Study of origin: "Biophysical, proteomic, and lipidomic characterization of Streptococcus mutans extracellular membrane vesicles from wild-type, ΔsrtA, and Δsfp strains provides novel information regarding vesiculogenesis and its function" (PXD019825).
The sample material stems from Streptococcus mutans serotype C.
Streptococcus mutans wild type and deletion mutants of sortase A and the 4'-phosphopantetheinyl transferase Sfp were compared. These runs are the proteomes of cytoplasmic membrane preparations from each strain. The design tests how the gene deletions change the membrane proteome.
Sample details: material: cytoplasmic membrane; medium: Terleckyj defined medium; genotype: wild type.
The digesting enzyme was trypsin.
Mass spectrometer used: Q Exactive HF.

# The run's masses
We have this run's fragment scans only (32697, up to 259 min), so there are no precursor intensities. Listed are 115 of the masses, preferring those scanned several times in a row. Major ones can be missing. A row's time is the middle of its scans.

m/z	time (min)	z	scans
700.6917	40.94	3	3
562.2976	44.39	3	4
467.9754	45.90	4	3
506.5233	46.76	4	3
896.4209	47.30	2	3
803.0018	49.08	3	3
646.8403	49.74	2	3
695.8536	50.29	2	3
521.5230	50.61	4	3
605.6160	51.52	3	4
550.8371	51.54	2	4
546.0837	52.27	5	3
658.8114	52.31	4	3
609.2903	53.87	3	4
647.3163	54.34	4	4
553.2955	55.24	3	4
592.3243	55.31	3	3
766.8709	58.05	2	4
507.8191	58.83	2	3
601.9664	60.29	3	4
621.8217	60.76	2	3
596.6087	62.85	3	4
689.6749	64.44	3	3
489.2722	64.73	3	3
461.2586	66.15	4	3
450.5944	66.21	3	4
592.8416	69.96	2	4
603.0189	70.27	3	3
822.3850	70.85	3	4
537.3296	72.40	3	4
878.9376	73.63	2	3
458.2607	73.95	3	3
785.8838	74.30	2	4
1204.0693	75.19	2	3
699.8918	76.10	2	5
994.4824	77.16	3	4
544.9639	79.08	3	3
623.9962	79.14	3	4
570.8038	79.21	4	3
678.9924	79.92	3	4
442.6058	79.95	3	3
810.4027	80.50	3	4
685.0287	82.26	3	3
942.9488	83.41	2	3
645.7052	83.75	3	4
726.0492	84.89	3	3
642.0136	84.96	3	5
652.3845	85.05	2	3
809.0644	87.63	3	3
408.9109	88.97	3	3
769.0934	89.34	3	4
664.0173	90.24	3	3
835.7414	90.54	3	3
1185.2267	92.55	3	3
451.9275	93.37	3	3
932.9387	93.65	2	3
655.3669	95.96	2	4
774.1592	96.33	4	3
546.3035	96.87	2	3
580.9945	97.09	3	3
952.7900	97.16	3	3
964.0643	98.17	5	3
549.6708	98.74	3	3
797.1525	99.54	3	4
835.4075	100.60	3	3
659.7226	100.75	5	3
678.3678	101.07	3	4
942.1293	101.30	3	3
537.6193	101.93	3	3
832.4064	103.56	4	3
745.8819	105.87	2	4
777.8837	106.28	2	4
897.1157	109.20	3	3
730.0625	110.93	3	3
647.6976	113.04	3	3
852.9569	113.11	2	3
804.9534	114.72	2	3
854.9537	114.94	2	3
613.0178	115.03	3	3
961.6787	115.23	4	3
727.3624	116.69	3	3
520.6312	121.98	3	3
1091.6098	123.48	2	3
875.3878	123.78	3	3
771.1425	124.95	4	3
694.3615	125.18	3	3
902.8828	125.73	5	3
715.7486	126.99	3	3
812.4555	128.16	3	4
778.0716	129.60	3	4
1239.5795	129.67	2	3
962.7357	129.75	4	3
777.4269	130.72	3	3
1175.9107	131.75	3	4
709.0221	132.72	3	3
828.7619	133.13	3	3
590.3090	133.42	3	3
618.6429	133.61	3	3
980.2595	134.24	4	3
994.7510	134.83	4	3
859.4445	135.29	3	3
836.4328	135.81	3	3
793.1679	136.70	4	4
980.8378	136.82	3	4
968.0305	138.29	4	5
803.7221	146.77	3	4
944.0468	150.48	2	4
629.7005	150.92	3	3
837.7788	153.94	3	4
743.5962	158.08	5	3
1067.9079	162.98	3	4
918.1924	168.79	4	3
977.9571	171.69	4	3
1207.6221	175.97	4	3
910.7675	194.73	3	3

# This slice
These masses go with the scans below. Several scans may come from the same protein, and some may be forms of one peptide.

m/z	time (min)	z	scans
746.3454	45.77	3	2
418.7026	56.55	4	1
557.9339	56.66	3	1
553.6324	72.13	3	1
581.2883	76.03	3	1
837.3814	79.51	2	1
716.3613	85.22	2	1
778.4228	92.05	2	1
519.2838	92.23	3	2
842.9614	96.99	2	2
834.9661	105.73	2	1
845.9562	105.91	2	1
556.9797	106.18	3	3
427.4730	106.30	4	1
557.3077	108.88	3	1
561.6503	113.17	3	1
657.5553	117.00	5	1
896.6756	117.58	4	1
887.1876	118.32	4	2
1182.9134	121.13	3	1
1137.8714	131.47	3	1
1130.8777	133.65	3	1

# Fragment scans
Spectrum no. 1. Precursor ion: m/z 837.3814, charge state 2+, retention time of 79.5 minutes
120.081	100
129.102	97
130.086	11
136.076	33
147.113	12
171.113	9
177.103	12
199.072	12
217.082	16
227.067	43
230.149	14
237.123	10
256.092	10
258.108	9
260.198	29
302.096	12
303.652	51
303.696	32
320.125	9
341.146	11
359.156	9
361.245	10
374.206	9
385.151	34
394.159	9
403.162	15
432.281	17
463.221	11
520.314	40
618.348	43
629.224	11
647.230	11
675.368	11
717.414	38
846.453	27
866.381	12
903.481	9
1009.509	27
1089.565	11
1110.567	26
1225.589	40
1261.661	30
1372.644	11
Top candidate: EDGFDTYEVGEATKL
Posterior probability: 99%
Other candidates: none
Protein: Ketol-acid reductoisomerase (NADP(+)) (ilvC, Q8DW43)
Fragment ions:
- y2+, 260.198
- y3+, 361.245
- y4+, 432.281
- y6+, 618.348
- y7+, 717.414
- y8+, 846.453
- y9+, 1009.509
- y10+, 1110.567
- y11+, 1225.589
- y12+, 1372.644
- b3+, 302.096
- b2-H2O+, 227.067
- b6-H2O+, 647.230
- a2+, 217.082
- int(TK), 230.149
- int(GEA), 258.108
- int(DGF), 320.125
- int(GEAT), 359.156
- int(TYE), 394.159
- immonium F, 120.081
- immonium Y, 136.076

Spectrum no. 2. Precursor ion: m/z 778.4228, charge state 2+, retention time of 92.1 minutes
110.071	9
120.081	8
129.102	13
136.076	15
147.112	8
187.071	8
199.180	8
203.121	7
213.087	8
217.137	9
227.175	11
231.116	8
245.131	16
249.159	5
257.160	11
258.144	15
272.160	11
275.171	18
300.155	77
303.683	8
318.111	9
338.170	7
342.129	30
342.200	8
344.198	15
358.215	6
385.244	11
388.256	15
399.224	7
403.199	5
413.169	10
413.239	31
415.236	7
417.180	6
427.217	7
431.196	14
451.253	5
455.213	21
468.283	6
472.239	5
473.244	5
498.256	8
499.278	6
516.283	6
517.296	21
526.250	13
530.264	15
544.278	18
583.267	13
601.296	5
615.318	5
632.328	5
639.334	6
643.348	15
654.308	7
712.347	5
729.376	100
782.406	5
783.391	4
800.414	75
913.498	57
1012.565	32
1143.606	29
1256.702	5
Top candidate: ADIIMVLAPDEIQK
Posterior probability: 99%
Other candidates: none
Protein: Ketol-acid reductoisomerase (NADP(+)) (ilvC, Q8DW43)
Fragment ions:
- y1+, 147.112
- y2+, 275.171
- y3+, 388.256
- y4+, 517.296
- y5+, 632.328
- y6+, 729.376
- y7+, 800.414
- y8+, 913.498
- y9+, 1012.565
- y10+, 1143.606
- b2+, 187.071
- b3+, 300.155
- b4+, 413.239
- b5+, 544.278
- b6+, 643.348
- y1-H2O+, 129.102
- y2-H2O+, 257.160
- y2-NH3+, 258.144
- y6-NH3+, 712.347
- y7-H2O+, 782.406
- y7-NH3+, 783.391
- a3+, 272.160
- a4+, 385.244
- a5+, 516.283
- int(II-CO), 199.180
- int(MV-CO), 203.121
- int(PD), 213.087
- int(IM-CO), 217.137
- int(II), 227.175
- int(MV), 231.116
- int(IM), 245.131
- int(PDE), 342.129
- int(DII), 342.200
- int(IMV), 344.198
- int(IIM), 358.215
- int(APDE), 413.169
- int(MVLA), 415.236
- int(PDEI), 455.213
- int(DIIM), 473.244
- int(PDEIQ), 583.267

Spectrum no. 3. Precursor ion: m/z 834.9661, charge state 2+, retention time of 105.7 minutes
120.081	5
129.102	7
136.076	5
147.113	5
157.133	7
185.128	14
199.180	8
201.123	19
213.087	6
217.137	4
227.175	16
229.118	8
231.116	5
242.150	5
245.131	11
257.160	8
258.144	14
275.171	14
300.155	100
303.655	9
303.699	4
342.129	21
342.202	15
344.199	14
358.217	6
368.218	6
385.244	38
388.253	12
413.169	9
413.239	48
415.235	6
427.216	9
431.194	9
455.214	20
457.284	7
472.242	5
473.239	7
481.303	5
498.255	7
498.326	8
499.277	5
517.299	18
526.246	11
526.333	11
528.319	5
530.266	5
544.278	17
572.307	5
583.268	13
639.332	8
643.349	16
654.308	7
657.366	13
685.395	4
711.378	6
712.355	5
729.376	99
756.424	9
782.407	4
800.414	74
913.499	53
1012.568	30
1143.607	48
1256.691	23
Relative to scan 2, the neutral mass is about 113.09 Da heavier. Shared peaks include scan 2's y2+, y3+, y4+, y6+, y7+, y8+, y9+ and y10+. Shifted by that mass: that scan's b2+ to 300.155 (b3+ here), b3+ to 413.239 (b4+ here), b5+ to 657.366 (b6+ here).
Top candidate: LADIIMVLAPDEIQK
Posterior probability: 99%
Other candidates: none
Protein: Ketol-acid reductoisomerase (NADP(+)) (ilvC, Q8DW43)
Fragment ions:
- y1+, 147.113
- y2+, 275.171
- y3+, 388.253
- y4+, 517.299
- y6+, 729.376
- y7+, 800.414
- y8+, 913.499
- y9+, 1012.568
- y10+, 1143.607
- y10++, 572.307
- y11+, 1256.691
- y12++, 685.395
- b2+, 185.128
- b3+, 300.155
- b4+, 413.239
- b6+, 657.366
- y1-H2O+, 129.102
- y2-H2O+, 257.160
- y2-NH3+, 258.144
- y6-NH3+, 712.355
- y7-H2O+, 782.407
- a2+, 157.133
- a4+, 385.244
- int(II-CO), 199.180
- int(DI-CO), 201.123
- int(PD), 213.087
- int(IM-CO), 217.137
- int(II), 227.175
- int(DI), 229.118
- int(MV), 231.116
- int(IQ), 242.150
- int(IM), 245.131
- int(PDE), 342.129
- int(DII), 342.202
- int(IMV), 344.199
- int(IIM), 358.217
- int(APDE), 413.169
- int(MVLA), 415.235
- int(PDEI), 455.214
- int(IIMV), 457.284
- int(DIIM), 473.239
- int(PDEIQ), 583.268

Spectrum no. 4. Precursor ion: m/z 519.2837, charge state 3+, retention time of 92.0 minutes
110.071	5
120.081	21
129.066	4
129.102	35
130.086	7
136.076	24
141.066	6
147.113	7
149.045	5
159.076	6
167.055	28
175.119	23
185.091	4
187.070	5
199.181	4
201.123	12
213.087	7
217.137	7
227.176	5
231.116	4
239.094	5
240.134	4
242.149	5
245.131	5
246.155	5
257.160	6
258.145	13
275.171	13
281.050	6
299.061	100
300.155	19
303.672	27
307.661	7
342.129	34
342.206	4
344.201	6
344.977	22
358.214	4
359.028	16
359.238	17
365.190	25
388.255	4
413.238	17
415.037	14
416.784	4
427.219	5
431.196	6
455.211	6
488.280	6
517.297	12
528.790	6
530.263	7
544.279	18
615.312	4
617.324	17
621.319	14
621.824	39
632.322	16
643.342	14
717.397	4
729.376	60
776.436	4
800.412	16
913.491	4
Same neutral mass as scan 2, in a different charge state and at about the same time. Shared peaks include that scan's y1+, y2+, y3+, y4+, y5+, y6+, y7+ and y8+.
Top candidate: ADIIMVLAPDEIQK
Posterior probability: 99%
Other candidates: none
Protein: Ketol-acid reductoisomerase (NADP(+)) (ilvC, Q8DW43)
Fragment ions:
- y1+, 147.113
- y2+, 275.171
- y3+, 388.255
- y4+, 517.297
- y5+, 632.322
- y6+, 729.376
- y6++, 365.190
- y7+, 800.412
- y8+, 913.491
- b2+, 187.070
- b3+, 300.155
- b4+, 413.238
- b5+, 544.279
- b6+, 643.342
- y1-H2O+, 129.102
- y1-NH3+, 130.086
- y2-H2O+, 257.160
- y2-NH3+, 258.145
- y5-H2O++, 307.661
- a2+, 159.076
- int(PDE), 342.129
- int(IMV), 344.201
- int(IIM), 358.214
- int(PDEI), 455.211

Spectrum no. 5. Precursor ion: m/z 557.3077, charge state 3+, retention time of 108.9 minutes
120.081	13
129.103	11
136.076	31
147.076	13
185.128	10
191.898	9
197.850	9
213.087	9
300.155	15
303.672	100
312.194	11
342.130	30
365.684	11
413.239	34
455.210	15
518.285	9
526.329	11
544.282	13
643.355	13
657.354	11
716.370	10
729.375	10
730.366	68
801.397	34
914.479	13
Against scan 3, this peptide measures about 0.98 Da heavier. Shared peaks include that scan's b2+, b3+, b4+ and b6+. Moved by the same mass: scan 3's y4+ to 518.285, y6+ to 730.366, y7+ to 801.397, y8+ to 914.479.
Top candidate: LADIIMVLAPDEIQ[+0.9840]K
Posterior probability: 95%
Other candidates: none
Protein: Ketol-acid reductoisomerase (NADP(+)) (ilvC, Q8DW43)
Fragment ions:
- y4+, 518.285
- y6+, 730.366
- y6++, 365.684
- y7+, 801.397
- y8+, 914.479
- b2+, 185.128
- b3+, 300.155
- b4+, 413.239
- b5+, 526.329
- b6+, 657.354
- y1-H2O+, 129.103
- int(PD), 213.087
- int(PDE), 342.130
- int(PDEI), 455.210

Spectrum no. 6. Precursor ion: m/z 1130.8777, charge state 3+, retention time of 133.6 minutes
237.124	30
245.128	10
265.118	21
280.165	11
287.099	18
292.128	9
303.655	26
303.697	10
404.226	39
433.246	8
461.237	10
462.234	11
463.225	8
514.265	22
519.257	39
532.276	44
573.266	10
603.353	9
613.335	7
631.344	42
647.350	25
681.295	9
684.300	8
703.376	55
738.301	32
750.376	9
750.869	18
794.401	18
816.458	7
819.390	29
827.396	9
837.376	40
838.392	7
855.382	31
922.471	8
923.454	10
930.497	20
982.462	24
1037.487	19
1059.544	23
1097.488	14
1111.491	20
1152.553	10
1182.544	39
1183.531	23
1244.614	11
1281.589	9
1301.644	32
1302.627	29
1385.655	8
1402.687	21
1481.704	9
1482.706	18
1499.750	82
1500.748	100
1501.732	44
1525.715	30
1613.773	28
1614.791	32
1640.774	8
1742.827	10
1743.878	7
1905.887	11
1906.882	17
Top candidate: TYTEGFGVPSLYAVYQN[+0.9840]PTGNAENIALDWAK
Posterior probability: 60%
Other candidates: TYTEGFGVPSLYAVYQ[+0.9840]NPTGNAENIALDWAK (35%)
Protein: Ketol-acid reductoisomerase (NADP(+)) (ilvC, Q8DW43)
Fragment ions for the first candidate:
- y3+, 404.226
- y4+, 519.257
- y6+, 703.376
- y7+, 816.458
- y8+, 930.497
- y9+, 1059.544
- y11+, 1244.614
- y12+, 1301.644
- y13+, 1402.687
- y14+, 1499.750
- y14++, 750.376
- y15+, 1614.791
- y16+, 1742.827
- y17+, 1905.887
- b2+, 265.118
- b8+, 855.382
- b11+, 1152.553
- y13-NH3+, 1385.655
- y14-NH3+, 1482.706
- b6-H2O+, 681.295
- b7-H2O+, 738.301
- b8-H2O+, 837.376
- a2+, 237.124
- a8+, 827.396
- int(YQ), 292.128
- int(PSLY), 461.237
- int(AVYQ), 462.234
- int(PSLYA), 532.276
- int(PSLYAV), 631.344
- y14+ M+1, 1500.748
- y17+ M+1, 1906.882

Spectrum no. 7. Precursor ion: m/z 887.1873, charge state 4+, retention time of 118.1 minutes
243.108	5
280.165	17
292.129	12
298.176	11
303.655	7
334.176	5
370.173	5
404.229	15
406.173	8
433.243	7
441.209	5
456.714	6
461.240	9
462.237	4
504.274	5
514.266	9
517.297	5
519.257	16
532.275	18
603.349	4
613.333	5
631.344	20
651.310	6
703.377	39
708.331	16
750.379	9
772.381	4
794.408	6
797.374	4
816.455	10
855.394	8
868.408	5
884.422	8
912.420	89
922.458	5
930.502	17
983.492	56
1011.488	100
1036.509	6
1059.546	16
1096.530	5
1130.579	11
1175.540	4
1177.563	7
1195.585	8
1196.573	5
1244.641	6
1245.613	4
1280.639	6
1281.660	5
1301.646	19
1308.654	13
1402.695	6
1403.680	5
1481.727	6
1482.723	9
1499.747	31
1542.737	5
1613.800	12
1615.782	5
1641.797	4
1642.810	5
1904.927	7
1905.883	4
Top candidate: RTYTEGFGVPSLYAVYQNPTGNAENIALDWAK
Posterior probability: 99%
Other candidates: none
Protein: Ketol-acid reductoisomerase (NADP(+)) (ilvC, Q8DW43)
Fragment ions:
- y3+, 404.229
- y4+, 519.257
- y6+, 703.377
- y7+, 816.455
- y8+, 930.502
- y9+, 1059.546
- y10+, 1130.579
- y12+, 1301.646
- y13+, 1402.695
- y14+, 1499.747
- y14++, 750.379
- y15+, 1613.800
- y17+, 1904.927
- b5+, 651.310
- b6+, 708.331
- b7+, 855.394
- b8+, 912.420
- b8++, 456.714
- b9+, 1011.488
- b11+, 1195.585
- b12+, 1308.654
- y14-H2O+, 1481.727
- y14-NH3+, 1482.723
- b11-H2O+, 1177.563
- a8+, 884.422
- a9+, 983.492
- int(QN), 243.108
- int(PSL-H2O), 280.165
- int(YQ), 292.129
- int(PSL), 298.176
- int(YAV), 334.176
- int(NPTG), 370.173
- int(YQN), 406.173
- int(QNPT), 441.209
- int(PSLY), 461.240
- int(AVYQ), 462.237
- int(PSLYA), 532.275
- int(PSLYAV), 631.344

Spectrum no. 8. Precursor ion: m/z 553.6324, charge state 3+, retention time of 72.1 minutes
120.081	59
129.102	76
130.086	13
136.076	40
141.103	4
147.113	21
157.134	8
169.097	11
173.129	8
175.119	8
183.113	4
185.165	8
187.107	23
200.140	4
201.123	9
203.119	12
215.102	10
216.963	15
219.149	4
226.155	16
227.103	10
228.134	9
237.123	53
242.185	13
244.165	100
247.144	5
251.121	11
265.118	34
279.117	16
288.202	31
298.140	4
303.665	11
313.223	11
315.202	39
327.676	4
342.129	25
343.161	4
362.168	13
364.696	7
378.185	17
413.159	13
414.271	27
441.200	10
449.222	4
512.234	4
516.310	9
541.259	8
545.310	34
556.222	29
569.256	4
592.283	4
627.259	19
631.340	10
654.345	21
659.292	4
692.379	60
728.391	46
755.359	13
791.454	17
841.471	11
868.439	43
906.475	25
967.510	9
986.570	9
Top candidate: IKAPEDVDVFMVAPK
Posterior probability: 99%
Other candidates: none
Protein: Ketol-acid reductoisomerase (NADP(+)) (ilvC, Q8DW43)
Fragment ions:
- y1+, 147.113
- y2+, 244.165
- y3+, 315.202
- y4+, 414.271
- y5+, 545.310
- y6+, 692.379
- y7+, 791.454
- y8+, 906.475
- b2+, 242.185
- b3+, 313.223
- b6+, 654.345
- b6++, 327.676
- b8+, 868.439
- b9+, 967.510
- y1-H2O+, 129.102
- y1-NH3+, 130.086
- y2-H2O+, 226.155
- int(AP-CO), 141.103
- int(AP), 169.097
- int(DV-CO), 187.107
- int(KA), 200.140
- int(DV), 215.102
- int(VF-CO), 219.149
- int(PE), 227.103
- int(VF), 247.144
- int(FM-CO), 251.121
- int(FM), 279.117
- int(APE), 298.140
- int(PED), 342.129
- int(DVF), 362.168
- int(VFM), 378.185
- int(PEDV), 441.200
- int(FMVA), 449.222
- int(PEDVD), 556.222
- immonium F, 120.081

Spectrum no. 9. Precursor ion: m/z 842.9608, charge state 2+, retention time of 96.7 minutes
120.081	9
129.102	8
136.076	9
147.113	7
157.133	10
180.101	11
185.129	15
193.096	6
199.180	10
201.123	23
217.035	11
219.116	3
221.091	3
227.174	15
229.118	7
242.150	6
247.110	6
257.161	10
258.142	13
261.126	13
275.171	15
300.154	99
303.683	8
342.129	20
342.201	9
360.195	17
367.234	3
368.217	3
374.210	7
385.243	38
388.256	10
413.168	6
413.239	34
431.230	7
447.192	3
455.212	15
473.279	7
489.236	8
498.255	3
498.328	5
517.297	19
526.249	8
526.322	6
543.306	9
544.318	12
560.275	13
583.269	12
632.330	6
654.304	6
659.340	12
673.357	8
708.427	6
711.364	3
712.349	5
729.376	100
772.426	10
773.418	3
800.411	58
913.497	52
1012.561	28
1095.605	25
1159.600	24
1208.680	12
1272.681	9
Against scan 3, this peptide measures about 15.99 Da heavier. The peaks in common include that scan's y1+, y2+, y3+, y4+, y6+, y7+, y8+ and y9+. Moved by the same mass: that scan's b6+ to 673.357, y10+ to 1159.600, y11+ to 1272.681.
Top candidate: LADIIM[+15.9949]VLAPDEIQK
Posterior probability: 99%
Other candidates: none
Protein: Ketol-acid reductoisomerase (NADP(+)) (ilvC, Q8DW43)
Fragment ions:
- y1+, 147.113
- y2+, 275.171
- y3+, 388.256
- y4+, 517.297
- y5+, 632.330
- y6+, 729.376
- y7+, 800.411
- y8+, 913.497
- y9+, 1012.561
- y10+, 1159.600
- y11+, 1272.681
- b2+, 185.129
- b3+, 300.154
- b4+, 413.239
- b5+, 526.322
- b6+, 673.357
- b7+, 772.426
- y1-H2O+, 129.102
- y2-H2O+, 257.161
- y2-NH3+, 258.142
- y6-H2O+, 711.364
- y6-NH3+, 712.349
- y10-CH4SO+, 1095.605
- y11-CH4SO+, 1208.680
- b7-CH4SO+, 708.427
- a2+, 157.133
- a4+, 385.243
- a5+, 498.328
- int(II-CO), 199.180
- int(DI-CO), 201.123
- int(M[+15.9949]V-CO), 219.116
- int(II), 227.174
- int(DI), 229.118
- int(IQ), 242.150
- int(M[+15.9949]V), 247.110
- int(IM[+15.9949]), 261.126
- int(PDE), 342.129
- int(DII), 342.201
- int(IM[+15.9949]V), 360.195
- int(IIM[+15.9949]), 374.210
- int(APDE), 413.168
- int(M[+15.9949]VLA), 431.230
- int(PDEI), 455.212
- int(IIM[+15.9949]V), 473.279
- int(DIIM[+15.9949]), 489.236
- int(PDEIQ), 583.269

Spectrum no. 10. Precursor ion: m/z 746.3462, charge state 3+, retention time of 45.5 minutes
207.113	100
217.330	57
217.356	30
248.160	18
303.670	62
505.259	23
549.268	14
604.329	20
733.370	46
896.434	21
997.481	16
Top candidate: SFDKAKEDGFDTYEVGEATK
Posterior probability: 90%
Other candidates: none
Protein: Ketol-acid reductoisomerase (NADP(+)) (ilvC, Q8DW43)
Fragment ions:
- y2+, 248.160
- y5+, 505.259
- y6+, 604.329
- y7+, 733.370
- y8+, 896.434
- y9+, 997.481
- b5+, 549.268
- a2+, 207.113

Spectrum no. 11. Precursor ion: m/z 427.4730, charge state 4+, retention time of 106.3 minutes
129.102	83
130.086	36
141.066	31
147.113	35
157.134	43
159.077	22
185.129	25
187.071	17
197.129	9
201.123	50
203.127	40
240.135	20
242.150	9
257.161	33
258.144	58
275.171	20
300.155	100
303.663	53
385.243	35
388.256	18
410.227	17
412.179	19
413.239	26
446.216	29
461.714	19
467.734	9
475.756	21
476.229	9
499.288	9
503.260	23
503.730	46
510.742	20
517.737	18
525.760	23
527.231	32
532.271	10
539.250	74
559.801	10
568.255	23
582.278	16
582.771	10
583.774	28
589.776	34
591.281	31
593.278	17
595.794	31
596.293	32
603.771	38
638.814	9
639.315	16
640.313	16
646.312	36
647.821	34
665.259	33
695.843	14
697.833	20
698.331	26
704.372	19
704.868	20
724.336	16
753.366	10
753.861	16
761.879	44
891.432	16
Compared with scan 3, this peptide measures about 37.95 Da heavier. Shared peaks include that scan's b2+, b3+, b4+, y1+, y2+ and y3+. Shifted by that mass, divided by the ion's charge: scan 3's y10++ to 591.281, y12++ to 704.372.
Top candidate: LADIIMVLAPDEIQK and a calcium ion in place of two protons (+37.947 Da), position not fixed by the fragments
Posterior probability: 90%
Other candidates: none
Protein: Ketol-acid reductoisomerase (NADP(+)) (ilvC, Q8DW43)
Fragment ions:
- y1+, 147.113
- y2+, 275.171
- y3+, 388.256
- y8++, 476.229
- y9++, 525.760
- y10++, 591.281
- y11++, 647.821
- y12++, 704.372
- y13++, 761.879
- b2+, 185.129
- b3+, 300.155
- b4+, 413.239
- y1-H2O+, 129.102
- y1-NH3+, 130.086
- y2-H2O+, 257.161
- y2-NH3+, 258.144
- y4-H2O+, 499.288
- y10-H2O++, 582.278
- y10-NH3++, 582.771
- y11-H2O++, 638.814
- y11-NH3++, 639.315
- y13-NH3++, 753.366
- a2+, 157.134
- a4+, 385.243
- y12++ M+1, 704.868
- y13-NH3++ M+1, 753.861

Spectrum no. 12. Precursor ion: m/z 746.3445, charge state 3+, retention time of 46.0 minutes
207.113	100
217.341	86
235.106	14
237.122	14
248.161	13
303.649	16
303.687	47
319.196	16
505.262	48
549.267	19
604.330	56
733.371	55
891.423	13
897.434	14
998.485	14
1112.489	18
Same precursor as scan 10. Shared peaks include that scan's b5+, y2+, y5+, y6+ and y7+.
Top candidate: SFDKAKEDGFDTYEVGEATK
Posterior probability: 90%
Other candidates: none
Protein: Ketol-acid reductoisomerase (NADP(+)) (ilvC, Q8DW43)
Fragment ions:
- y2+, 248.161
- y3+, 319.196
- y5+, 505.262
- y6+, 604.330
- y7+, 733.371
- b2+, 235.106
- b5+, 549.267
- a2+, 207.113

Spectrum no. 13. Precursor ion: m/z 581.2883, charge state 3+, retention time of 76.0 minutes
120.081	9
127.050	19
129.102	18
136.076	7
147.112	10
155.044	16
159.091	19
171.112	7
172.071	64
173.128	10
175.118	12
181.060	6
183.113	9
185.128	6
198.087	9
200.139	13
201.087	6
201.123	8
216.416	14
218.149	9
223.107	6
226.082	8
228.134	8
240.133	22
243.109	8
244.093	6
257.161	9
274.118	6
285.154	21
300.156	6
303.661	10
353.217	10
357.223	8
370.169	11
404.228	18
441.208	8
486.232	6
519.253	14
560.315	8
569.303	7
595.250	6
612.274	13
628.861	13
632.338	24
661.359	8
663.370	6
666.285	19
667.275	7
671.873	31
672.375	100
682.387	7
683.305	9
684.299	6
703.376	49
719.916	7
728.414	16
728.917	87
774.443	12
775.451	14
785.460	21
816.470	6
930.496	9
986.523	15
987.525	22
Against scan 7, this peptide measures about 1803.88 Da lighter. The peaks in common include that scan's y3+, y4+, y6+, y7+ and y8+.
Top candidate: QNPTGNAENIALDWAK
Posterior probability: 99%
Other candidates: none
Protein: Ketol-acid reductoisomerase (NADP(+)) (ilvC, Q8DW43)
Fragment ions:
- y1+, 147.112
- y2+, 218.149
- y3+, 404.228
- y4+, 519.253
- y5+, 632.338
- y6+, 703.376
- y7+, 816.470
- y8+, 930.496
- b2+, 243.109
- b4+, 441.208
- b6+, 612.274
- b7+, 683.305
- y1-H2O+, 129.102
- y2-H2O+, 200.139
- y2-NH3+, 201.123
- b2-NH3+, 226.082
- b6-NH3+, 595.250
- b7-NH3+, 666.285
- int(ALD), 300.156
- int(NPTG), 370.169
- int(ALDW), 486.232
- immonium W, 159.091

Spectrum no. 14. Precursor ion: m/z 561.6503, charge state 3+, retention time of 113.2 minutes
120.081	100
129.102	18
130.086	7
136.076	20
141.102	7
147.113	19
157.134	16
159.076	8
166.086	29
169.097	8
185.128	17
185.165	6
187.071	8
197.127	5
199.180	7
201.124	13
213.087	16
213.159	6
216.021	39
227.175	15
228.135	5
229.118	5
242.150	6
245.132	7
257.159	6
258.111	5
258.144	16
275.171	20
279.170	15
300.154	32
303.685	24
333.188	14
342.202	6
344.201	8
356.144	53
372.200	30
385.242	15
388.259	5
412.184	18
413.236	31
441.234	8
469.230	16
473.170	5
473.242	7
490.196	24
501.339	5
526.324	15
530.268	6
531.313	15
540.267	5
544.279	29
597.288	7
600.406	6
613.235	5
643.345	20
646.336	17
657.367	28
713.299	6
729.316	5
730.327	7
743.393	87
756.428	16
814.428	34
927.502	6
Compared with scan 3, the neutral mass is about 14.01 Da heavier. Recurring here: that scan's b2+, b3+, b4+, b6+, y1+, y2+ and y3+. Shifted by that mass: that scan's y4+ to 531.313, y6+ to 743.393, y7+ to 814.428, y8+ to 927.502.
Top candidate: LADIIMVLAPDE[+14.0157]IQK
Posterior probability: 85%
Other candidates: none
Protein: Ketol-acid reductoisomerase (NADP(+)) (ilvC, Q8DW43)
Fragment ions:
- y1+, 147.113
- y2+, 275.171
- y3+, 388.259
- y4+, 531.313
- y5+, 646.336
- y6+, 743.393
- y6++, 372.200
- y7+, 814.428
- y8+, 927.502
- b2+, 185.128
- b3+, 300.154
- b4+, 413.236
- b5+, 526.324
- b6+, 657.367
- b7+, 756.428
- y1-H2O+, 129.102
- y1-NH3+, 130.086
- y2-NH3+, 258.144
- y4-H2O++, 257.159
- a2+, 157.134
- a4+, 385.242
- int(DII), 342.202
- int(IMV), 344.201
- int(PDE[+14.0157]), 356.144
- int(PDE[+14.0157]I), 469.230
- int(DIIM), 473.242
- int(PDE[+14.0157]IQ), 597.288

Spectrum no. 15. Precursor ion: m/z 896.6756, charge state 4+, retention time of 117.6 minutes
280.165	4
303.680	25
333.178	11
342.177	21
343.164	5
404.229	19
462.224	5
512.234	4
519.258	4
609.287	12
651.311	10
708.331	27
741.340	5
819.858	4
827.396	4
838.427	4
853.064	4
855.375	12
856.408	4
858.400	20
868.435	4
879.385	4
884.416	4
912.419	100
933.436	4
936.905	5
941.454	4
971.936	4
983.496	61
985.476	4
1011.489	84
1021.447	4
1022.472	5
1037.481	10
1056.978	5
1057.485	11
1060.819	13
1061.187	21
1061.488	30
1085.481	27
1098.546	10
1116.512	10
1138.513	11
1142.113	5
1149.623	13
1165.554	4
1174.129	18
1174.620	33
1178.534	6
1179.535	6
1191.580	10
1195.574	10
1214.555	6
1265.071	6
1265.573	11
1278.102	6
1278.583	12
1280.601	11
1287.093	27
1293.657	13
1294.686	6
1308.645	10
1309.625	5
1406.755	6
Top candidate: RTYTEGFGVPSLYAVYQNPTGNAENIALDWAK with a calcium ion in place of two protons (+37.947 Da); the site is not settled
Posterior probability: 40%
Other candidates: none
Protein: Ketol-acid reductoisomerase (NADP(+)) (ilvC, Q8DW43), if the peptide is right
Fragment ions:
- y3+, 404.229
- y17++, 971.936
- y19++, 1056.978
- y20++, 1138.513
- y23++, 1287.093
- b5+, 651.311
- b6+, 708.331
- b8+, 912.419
- b9+, 1011.489
- b11+, 1195.574
- b12+, 1308.645
- y23-H2O++, 1278.102
- y23-NH3++, 1278.583
- b11-NH3+, 1178.534
- a9+, 983.496
- y19++ M+1, 1057.485
- b11-NH3+ M+1, 1179.535

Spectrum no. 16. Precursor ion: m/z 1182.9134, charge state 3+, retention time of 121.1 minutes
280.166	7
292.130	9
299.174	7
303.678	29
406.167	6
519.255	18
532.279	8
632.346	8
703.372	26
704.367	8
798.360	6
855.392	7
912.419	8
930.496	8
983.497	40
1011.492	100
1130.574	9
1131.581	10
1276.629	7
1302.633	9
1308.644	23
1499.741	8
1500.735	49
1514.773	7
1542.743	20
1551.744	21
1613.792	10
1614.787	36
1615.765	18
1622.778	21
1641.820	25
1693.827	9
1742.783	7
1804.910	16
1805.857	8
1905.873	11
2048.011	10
Against scan 7, this peptide measures about 1.00 Da heavier. Recurring here: that scan's b7+, b8+, b9+, b12+, y4+, y6+, y8+ and y10+. Shifted by that mass: that scan's y12+ to 1302.633, y14+ to 1500.735, y15+ to 1614.787.
Top candidate: RTYTEGFGVPSLYAVYQNPTGN[+0.9840]AENIALDWAK
Posterior probability: 60%
Other candidates: RTYTEGFGVPSLYAVYQNPTGNAENIALDWAK isolated at M+1 (20%)
Protein: Ketol-acid reductoisomerase (NADP(+)) (ilvC, Q8DW43), if the peptide is right
Fragment ions for the first candidate:
- y4+, 519.255
- y5+, 632.346
- y6+, 703.372
- y8+, 930.496
- y10+, 1130.574
- y12+, 1302.633
- y14+, 1500.735
- y15+, 1614.787
- y17+, 1905.873
- b7+, 855.392
- b8+, 912.419
- b9+, 1011.492
- b12+, 1308.644
- b14+, 1542.743
- b15+, 1641.820
- b16+, 1804.910
- a9+, 983.497
- int(YQ), 292.130
- int(PSLYA), 532.279
- y10+ M+1, 1131.581

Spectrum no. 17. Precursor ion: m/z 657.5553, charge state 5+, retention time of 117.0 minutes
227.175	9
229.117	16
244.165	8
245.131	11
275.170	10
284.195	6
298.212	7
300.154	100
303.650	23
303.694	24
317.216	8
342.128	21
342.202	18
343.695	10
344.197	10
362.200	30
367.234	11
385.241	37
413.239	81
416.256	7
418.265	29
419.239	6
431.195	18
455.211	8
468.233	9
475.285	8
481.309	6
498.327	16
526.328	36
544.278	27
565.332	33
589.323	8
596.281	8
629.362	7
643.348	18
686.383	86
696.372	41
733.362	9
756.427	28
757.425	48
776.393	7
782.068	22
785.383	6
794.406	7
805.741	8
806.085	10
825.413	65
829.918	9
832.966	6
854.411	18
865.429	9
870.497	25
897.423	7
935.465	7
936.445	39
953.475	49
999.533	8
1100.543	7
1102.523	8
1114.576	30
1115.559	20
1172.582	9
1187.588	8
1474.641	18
Against scan 9, the neutral mass is about 1598.83 Da heavier. The peaks in common include that scan's b3+, b4+ and b5+.
Top candidate: LADIIMVLAPDEIQKDIYKDEIAPNLSAGK
Posterior probability: 99%
Other candidates: none
Protein: Ketol-acid reductoisomerase (NADP(+)) (ilvC, Q8DW43)
Fragment ions:
- y3+, 275.170
- y4+, 362.200
- y5+, 475.285
- y6+, 589.323
- y7+, 686.383
- y7++, 343.695
- y8+, 757.425
- y9+, 870.497
- y10+, 999.533
- y11+, 1114.576
- y21++, 1172.582
- y21+++, 782.068
- y22+++, 805.741
- b3+, 300.154
- b4+, 413.239
- b5+, 526.328
- b7+, 756.427
- y4-H2O+, 344.197
- y20-NH3++, 1115.559
- a4+, 385.241
- int(II), 227.175
- int(DI), 229.117
- int(IM), 245.131
- int(VLA), 284.195
- int(PDE), 342.128
- int(DII), 342.202
- int(PDEI), 455.211
Likely interfering peptide: LAITVDGDSFQEMFTGIK (3+), giving b3+ 298.212, y3+ 317.216, y4+ 418.265, b5+ 498.327, y5+ 565.332, y6+ 696.372, y7+ 825.413, y8+ 953.475, y9+ 1100.543, y13+ 1474.641

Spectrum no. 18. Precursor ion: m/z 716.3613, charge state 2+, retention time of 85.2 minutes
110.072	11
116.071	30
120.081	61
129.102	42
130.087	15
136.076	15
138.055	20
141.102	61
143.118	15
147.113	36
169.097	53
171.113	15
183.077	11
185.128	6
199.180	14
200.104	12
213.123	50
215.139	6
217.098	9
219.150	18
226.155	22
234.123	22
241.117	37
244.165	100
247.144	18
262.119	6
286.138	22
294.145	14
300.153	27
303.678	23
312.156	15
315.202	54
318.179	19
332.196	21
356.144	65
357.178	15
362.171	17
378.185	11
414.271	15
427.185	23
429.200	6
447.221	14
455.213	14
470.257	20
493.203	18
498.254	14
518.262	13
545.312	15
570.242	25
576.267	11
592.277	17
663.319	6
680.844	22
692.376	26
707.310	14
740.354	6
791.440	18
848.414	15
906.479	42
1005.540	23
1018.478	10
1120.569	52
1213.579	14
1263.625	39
Relative to scan 8, the neutral mass is about 227.17 Da lighter. Recurring here: that scan's y1+, y2+, y3+, y4+, y5+, y6+, y7+ and y8+. Shifted by that mass: that scan's b6+ to 427.185 (b4+ here), b9+ to 740.354 (b7+ here).
Top candidate: APE[+14.0157]DVDVFMVAPK
Posterior probability: 90%
Other candidates: none
Protein: Ketol-acid reductoisomerase (NADP(+)) (ilvC, Q8DW43)
Fragment ions:
- y1+, 147.113
- y2+, 244.165
- y3+, 315.202
- y4+, 414.271
- y5+, 545.312
- y6+, 692.376
- y7+, 791.440
- y8+, 906.479
- y9+, 1005.540
- y10+, 1120.569
- y11+, 1263.625
- y12++, 680.844
- b2+, 169.097
- b3+, 312.156
- b4+, 427.185
- b7+, 740.354
- y1-H2O+, 129.102
- y1-NH3+, 130.087
- y2-H2O+, 226.155
- b3-H2O+, 294.145
- a2+, 141.102
- int(VA-CO), 143.118
- int(VA), 171.113
- int(PE[+14.0157]-CO), 213.123
- int(VF-CO), 219.150
- int(PE[+14.0157]), 241.117
- int(VF), 247.144
- int(PE[+14.0157]D), 356.144
- int(DVF), 362.171
- int(VFM), 378.185
- int(DVDV), 429.200
- int(PE[+14.0157]DV), 455.213
- int(PE[+14.0157]DVD), 570.242
- immonium F, 120.081

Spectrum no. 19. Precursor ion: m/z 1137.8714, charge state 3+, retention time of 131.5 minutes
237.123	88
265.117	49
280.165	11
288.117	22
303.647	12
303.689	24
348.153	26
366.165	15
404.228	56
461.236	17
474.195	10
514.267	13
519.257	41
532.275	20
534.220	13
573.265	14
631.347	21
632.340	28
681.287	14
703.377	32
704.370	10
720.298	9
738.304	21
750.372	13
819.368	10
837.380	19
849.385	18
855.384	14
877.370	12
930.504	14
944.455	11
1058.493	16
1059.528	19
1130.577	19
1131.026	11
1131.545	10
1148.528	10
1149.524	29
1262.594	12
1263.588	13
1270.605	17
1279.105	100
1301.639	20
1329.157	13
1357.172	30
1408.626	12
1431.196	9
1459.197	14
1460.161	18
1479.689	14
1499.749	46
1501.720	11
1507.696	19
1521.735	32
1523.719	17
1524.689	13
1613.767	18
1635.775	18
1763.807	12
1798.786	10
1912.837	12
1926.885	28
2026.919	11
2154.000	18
Top candidate: no peptide assigned

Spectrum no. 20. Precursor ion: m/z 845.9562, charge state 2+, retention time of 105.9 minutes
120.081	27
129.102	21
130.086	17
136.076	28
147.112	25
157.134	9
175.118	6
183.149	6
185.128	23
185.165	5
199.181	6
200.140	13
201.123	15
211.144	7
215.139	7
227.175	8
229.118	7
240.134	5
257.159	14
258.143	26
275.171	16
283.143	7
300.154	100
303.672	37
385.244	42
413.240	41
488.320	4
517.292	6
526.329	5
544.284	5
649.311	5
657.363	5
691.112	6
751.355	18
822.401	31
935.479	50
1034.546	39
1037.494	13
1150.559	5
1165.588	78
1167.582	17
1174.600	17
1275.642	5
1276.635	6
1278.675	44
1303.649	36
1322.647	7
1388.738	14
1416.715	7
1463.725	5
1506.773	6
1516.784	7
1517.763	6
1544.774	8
Relative to scan 3, this peptide measures about 21.98 Da heavier. Shared peaks include that scan's b2+, b3+, b4+, b6+, y1+, y2+ and y4+. Shifted by that mass: that scan's y6+ to 751.355, y7+ to 822.401, y8+ to 935.479, y9+ to 1034.546, y10+ to 1165.588.
Top candidate: LADIIMVLAPDEIQK plus a sodium ion in place of a proton (+21.982 Da), site not determined
Posterior probability: 90%
Other candidates: none
Protein: Ketol-acid reductoisomerase (NADP(+)) (ilvC, Q8DW43)
Fragment ions:
- y1+, 147.112
- y2+, 275.171
- y4+, 517.292
- y6+, 751.355
- y7+, 822.401
- y8+, 935.479
- y9+, 1034.546
- y10+, 1165.588
- y11+, 1278.675
- y13+, 1506.773
- b2+, 185.128
- b3+, 300.154
- b4+, 413.240
- b5+, 526.329
- b6+, 657.363
- b11+, 1174.600
- b12+, 1303.649
- b13+, 1416.715
- b14+, 1544.774
- y1-H2O+, 129.102
- y1-NH3+, 130.086
- y2-H2O+, 257.159
- y2-NH3+, 258.143
- a2+, 157.134
- a4+, 385.244
- a13+, 1388.738
- int(II-CO), 199.181
- int(DI-CO), 201.123
- int(II), 227.175
- int(DI), 229.118

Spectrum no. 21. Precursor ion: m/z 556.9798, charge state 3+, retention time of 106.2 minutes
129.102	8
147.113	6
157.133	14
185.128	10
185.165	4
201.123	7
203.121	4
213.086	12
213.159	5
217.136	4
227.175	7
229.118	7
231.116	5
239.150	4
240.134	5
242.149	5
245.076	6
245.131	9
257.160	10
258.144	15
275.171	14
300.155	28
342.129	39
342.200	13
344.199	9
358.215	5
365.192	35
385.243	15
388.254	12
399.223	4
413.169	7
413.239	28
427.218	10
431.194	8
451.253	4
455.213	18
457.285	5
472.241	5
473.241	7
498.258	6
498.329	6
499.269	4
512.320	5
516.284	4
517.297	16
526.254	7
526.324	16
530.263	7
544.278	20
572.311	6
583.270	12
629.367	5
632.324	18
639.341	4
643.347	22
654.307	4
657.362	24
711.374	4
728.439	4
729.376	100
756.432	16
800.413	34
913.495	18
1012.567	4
Same neutral mass as scan 3, in a different charge state and at about the same time. Shared peaks include scan 3's y2+, y3+, y4+, y6+, y7+, y8+, y9+ and y10++.
Top candidate: LADIIMVLAPDEIQK
Posterior probability: 99%
Other candidates: none
Protein: Ketol-acid reductoisomerase (NADP(+)) (ilvC, Q8DW43)
Fragment ions:
- y1+, 147.113
- y2+, 275.171
- y3+, 388.254
- y4+, 517.297
- y5+, 632.324
- y6+, 729.376
- y6++, 365.192
- y7+, 800.413
- y8+, 913.495
- y9+, 1012.567
- y10++, 572.311
- b2+, 185.128
- b3+, 300.155
- b4+, 413.239
- b5+, 526.324
- b6+, 657.362
- b7+, 756.432
- y1-H2O+, 129.102
- y2-H2O+, 257.160
- y2-NH3+, 258.144
- a2+, 157.133
- a4+, 385.243
- a5+, 498.329
- a6+, 629.367
- a7+, 728.439
- int(VL-CO), 185.165
- int(DI-CO), 201.123
- int(MV-CO), 203.121
- int(PD), 213.086
- int(VL), 213.159
- int(IM-CO), 217.136
- int(II), 227.175
- int(DI), 229.118
- int(MV), 231.116
- int(IQ), 242.149
- int(DE), 245.076
- int(IM), 245.131
- int(PDE), 342.129
- int(DII), 342.200
- int(IMV), 344.199
- int(IIM), 358.215
- int(APDE), 413.169
- int(PDEI), 455.213
- int(IIMV), 457.285
- int(DIIM), 473.241
- int(PDEIQ), 583.270

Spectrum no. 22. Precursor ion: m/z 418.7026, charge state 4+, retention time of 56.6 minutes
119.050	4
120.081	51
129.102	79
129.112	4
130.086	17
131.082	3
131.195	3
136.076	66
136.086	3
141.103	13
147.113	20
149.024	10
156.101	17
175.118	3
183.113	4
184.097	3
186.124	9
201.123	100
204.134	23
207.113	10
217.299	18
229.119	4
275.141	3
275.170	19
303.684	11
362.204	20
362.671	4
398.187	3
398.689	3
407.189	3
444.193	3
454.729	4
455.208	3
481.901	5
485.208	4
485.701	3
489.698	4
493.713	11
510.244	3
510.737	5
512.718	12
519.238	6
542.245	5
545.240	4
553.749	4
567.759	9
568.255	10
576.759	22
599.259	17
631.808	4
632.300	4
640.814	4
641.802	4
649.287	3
Top candidate: no confident match

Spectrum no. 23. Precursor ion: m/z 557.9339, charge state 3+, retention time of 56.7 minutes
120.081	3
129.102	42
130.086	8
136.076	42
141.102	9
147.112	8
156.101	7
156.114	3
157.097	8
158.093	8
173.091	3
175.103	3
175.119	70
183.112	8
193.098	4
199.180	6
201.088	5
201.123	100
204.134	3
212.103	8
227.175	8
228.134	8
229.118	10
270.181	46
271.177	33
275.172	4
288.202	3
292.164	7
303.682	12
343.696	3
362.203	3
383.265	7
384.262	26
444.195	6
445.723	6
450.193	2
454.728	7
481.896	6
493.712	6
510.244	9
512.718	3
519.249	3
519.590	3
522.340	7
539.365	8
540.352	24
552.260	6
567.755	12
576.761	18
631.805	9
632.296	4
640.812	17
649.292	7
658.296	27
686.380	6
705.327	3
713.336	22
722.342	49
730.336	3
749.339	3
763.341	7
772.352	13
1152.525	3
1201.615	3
Relative to scan 17, this peptide measures about 1611.96 Da lighter. Recurring here: that scan's y3+, y4+, y7+ and y7++.
Top candidate: DIYKDEIAPNLSAGK + a calcium ion in place of two protons (+37.947 Da) (site open)
Posterior probability: 90%
Other candidates: none
Protein: Ketol-acid reductoisomerase (NADP(+)) (ilvC, Q8DW43)
Fragment ions:
- y1+, 147.112
- y2+, 204.134
- y3+, 275.172
- y4+, 362.203
- y7+, 686.380
- y7++, 343.696
- y10++, 519.249
- y11+, 1152.525
- y11++, 576.761
- y12++, 640.812
- y13++, 722.342
- y13+++, 481.896
- y14+++, 519.590
- b2+, 229.118
- b8++, 493.712
- b14++, 763.341
- y1-H2O+, 129.102
- y1-NH3+, 130.086
- y4-NH3++, 173.091
- y10-H2O++, 510.244
- y11-H2O++, 567.755
- y12-H2O++, 631.805
- y12-NH3++, 632.296
- y13-H2O++, 713.336
- a2+, 201.123
- precursor-NH3+++, 552.260
- int(PN), 212.103
- int(NL), 228.134
- int(YK), 292.164
- immonium Y, 136.076

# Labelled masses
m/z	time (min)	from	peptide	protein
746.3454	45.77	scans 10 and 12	SFDKAKEDGFDTYEVGEATK	ilvC
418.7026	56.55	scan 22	unknown	-
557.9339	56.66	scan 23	DIYKDEIAPNLSAGK and a calcium ion in place of two protons (+37.947 Da), position not fixed by the fragments	ilvC
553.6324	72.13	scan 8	IKAPEDVDVFMVAPK	ilvC
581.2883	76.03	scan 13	QNPTGNAENIALDWAK	ilvC
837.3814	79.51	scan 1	EDGFDTYEVGEATKL	ilvC
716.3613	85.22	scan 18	APE[+14.0157]DVDVFMVAPK	ilvC
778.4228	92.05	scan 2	ADIIMVLAPDEIQK	ilvC
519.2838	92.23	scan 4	ADIIMVLAPDEIQK	ilvC
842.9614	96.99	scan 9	LADIIM[+15.9949]VLAPDEIQK	ilvC
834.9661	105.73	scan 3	LADIIMVLAPDEIQK	ilvC
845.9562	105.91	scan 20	LADIIMVLAPDEIQK and a sodium ion in place of a proton (+21.982 Da), position not fixed by the fragments	ilvC
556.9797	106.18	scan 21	LADIIMVLAPDEIQK	ilvC
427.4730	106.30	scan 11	LADIIMVLAPDEIQK + a calcium ion in place of two protons (+37.947 Da) (site open)	ilvC
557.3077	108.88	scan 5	LADIIMVLAPDEIQ[+0.9840]K	ilvC
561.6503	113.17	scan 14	LADIIMVLAPDE[+14.0157]IQK	ilvC
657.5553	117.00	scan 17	LADIIMVLAPDEIQKDIYKDEIAPNLSAGK	ilvC
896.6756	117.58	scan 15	RTYTEGFGVPSLYAVYQNPTGNAENIALDWAK with a calcium ion in place of two protons (+37.947 Da) (unlocalised) (only a guess)	ilvC, if the peptide is right
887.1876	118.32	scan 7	RTYTEGFGVPSLYAVYQNPTGNAENIALDWAK	ilvC
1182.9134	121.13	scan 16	RTYTEGFGVPSLYAVYQNPTGN[+0.9840]AENIALDWAK (uncertain)	ilvC, if the peptide is right
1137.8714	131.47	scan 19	unknown	-
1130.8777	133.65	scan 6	TYTEGFGVPSLYAVYQN[+0.9840]PTGNAENIALDWAK (site uncertain)	ilvC

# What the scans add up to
- Scans 1, 2, 3, 4, 5, 6, 7, 8, 9, 10, 11, 12, 13, 14, 17, 18, 20, 21 and 23: 11 peptides of Ketol-acid reductoisomerase (NADP(+)) (ilvC, Q8DW43). These scans cover residues 53-102, 117-131 and 139-170 of its 340 residues. Scans 15 and 16 may belong here too.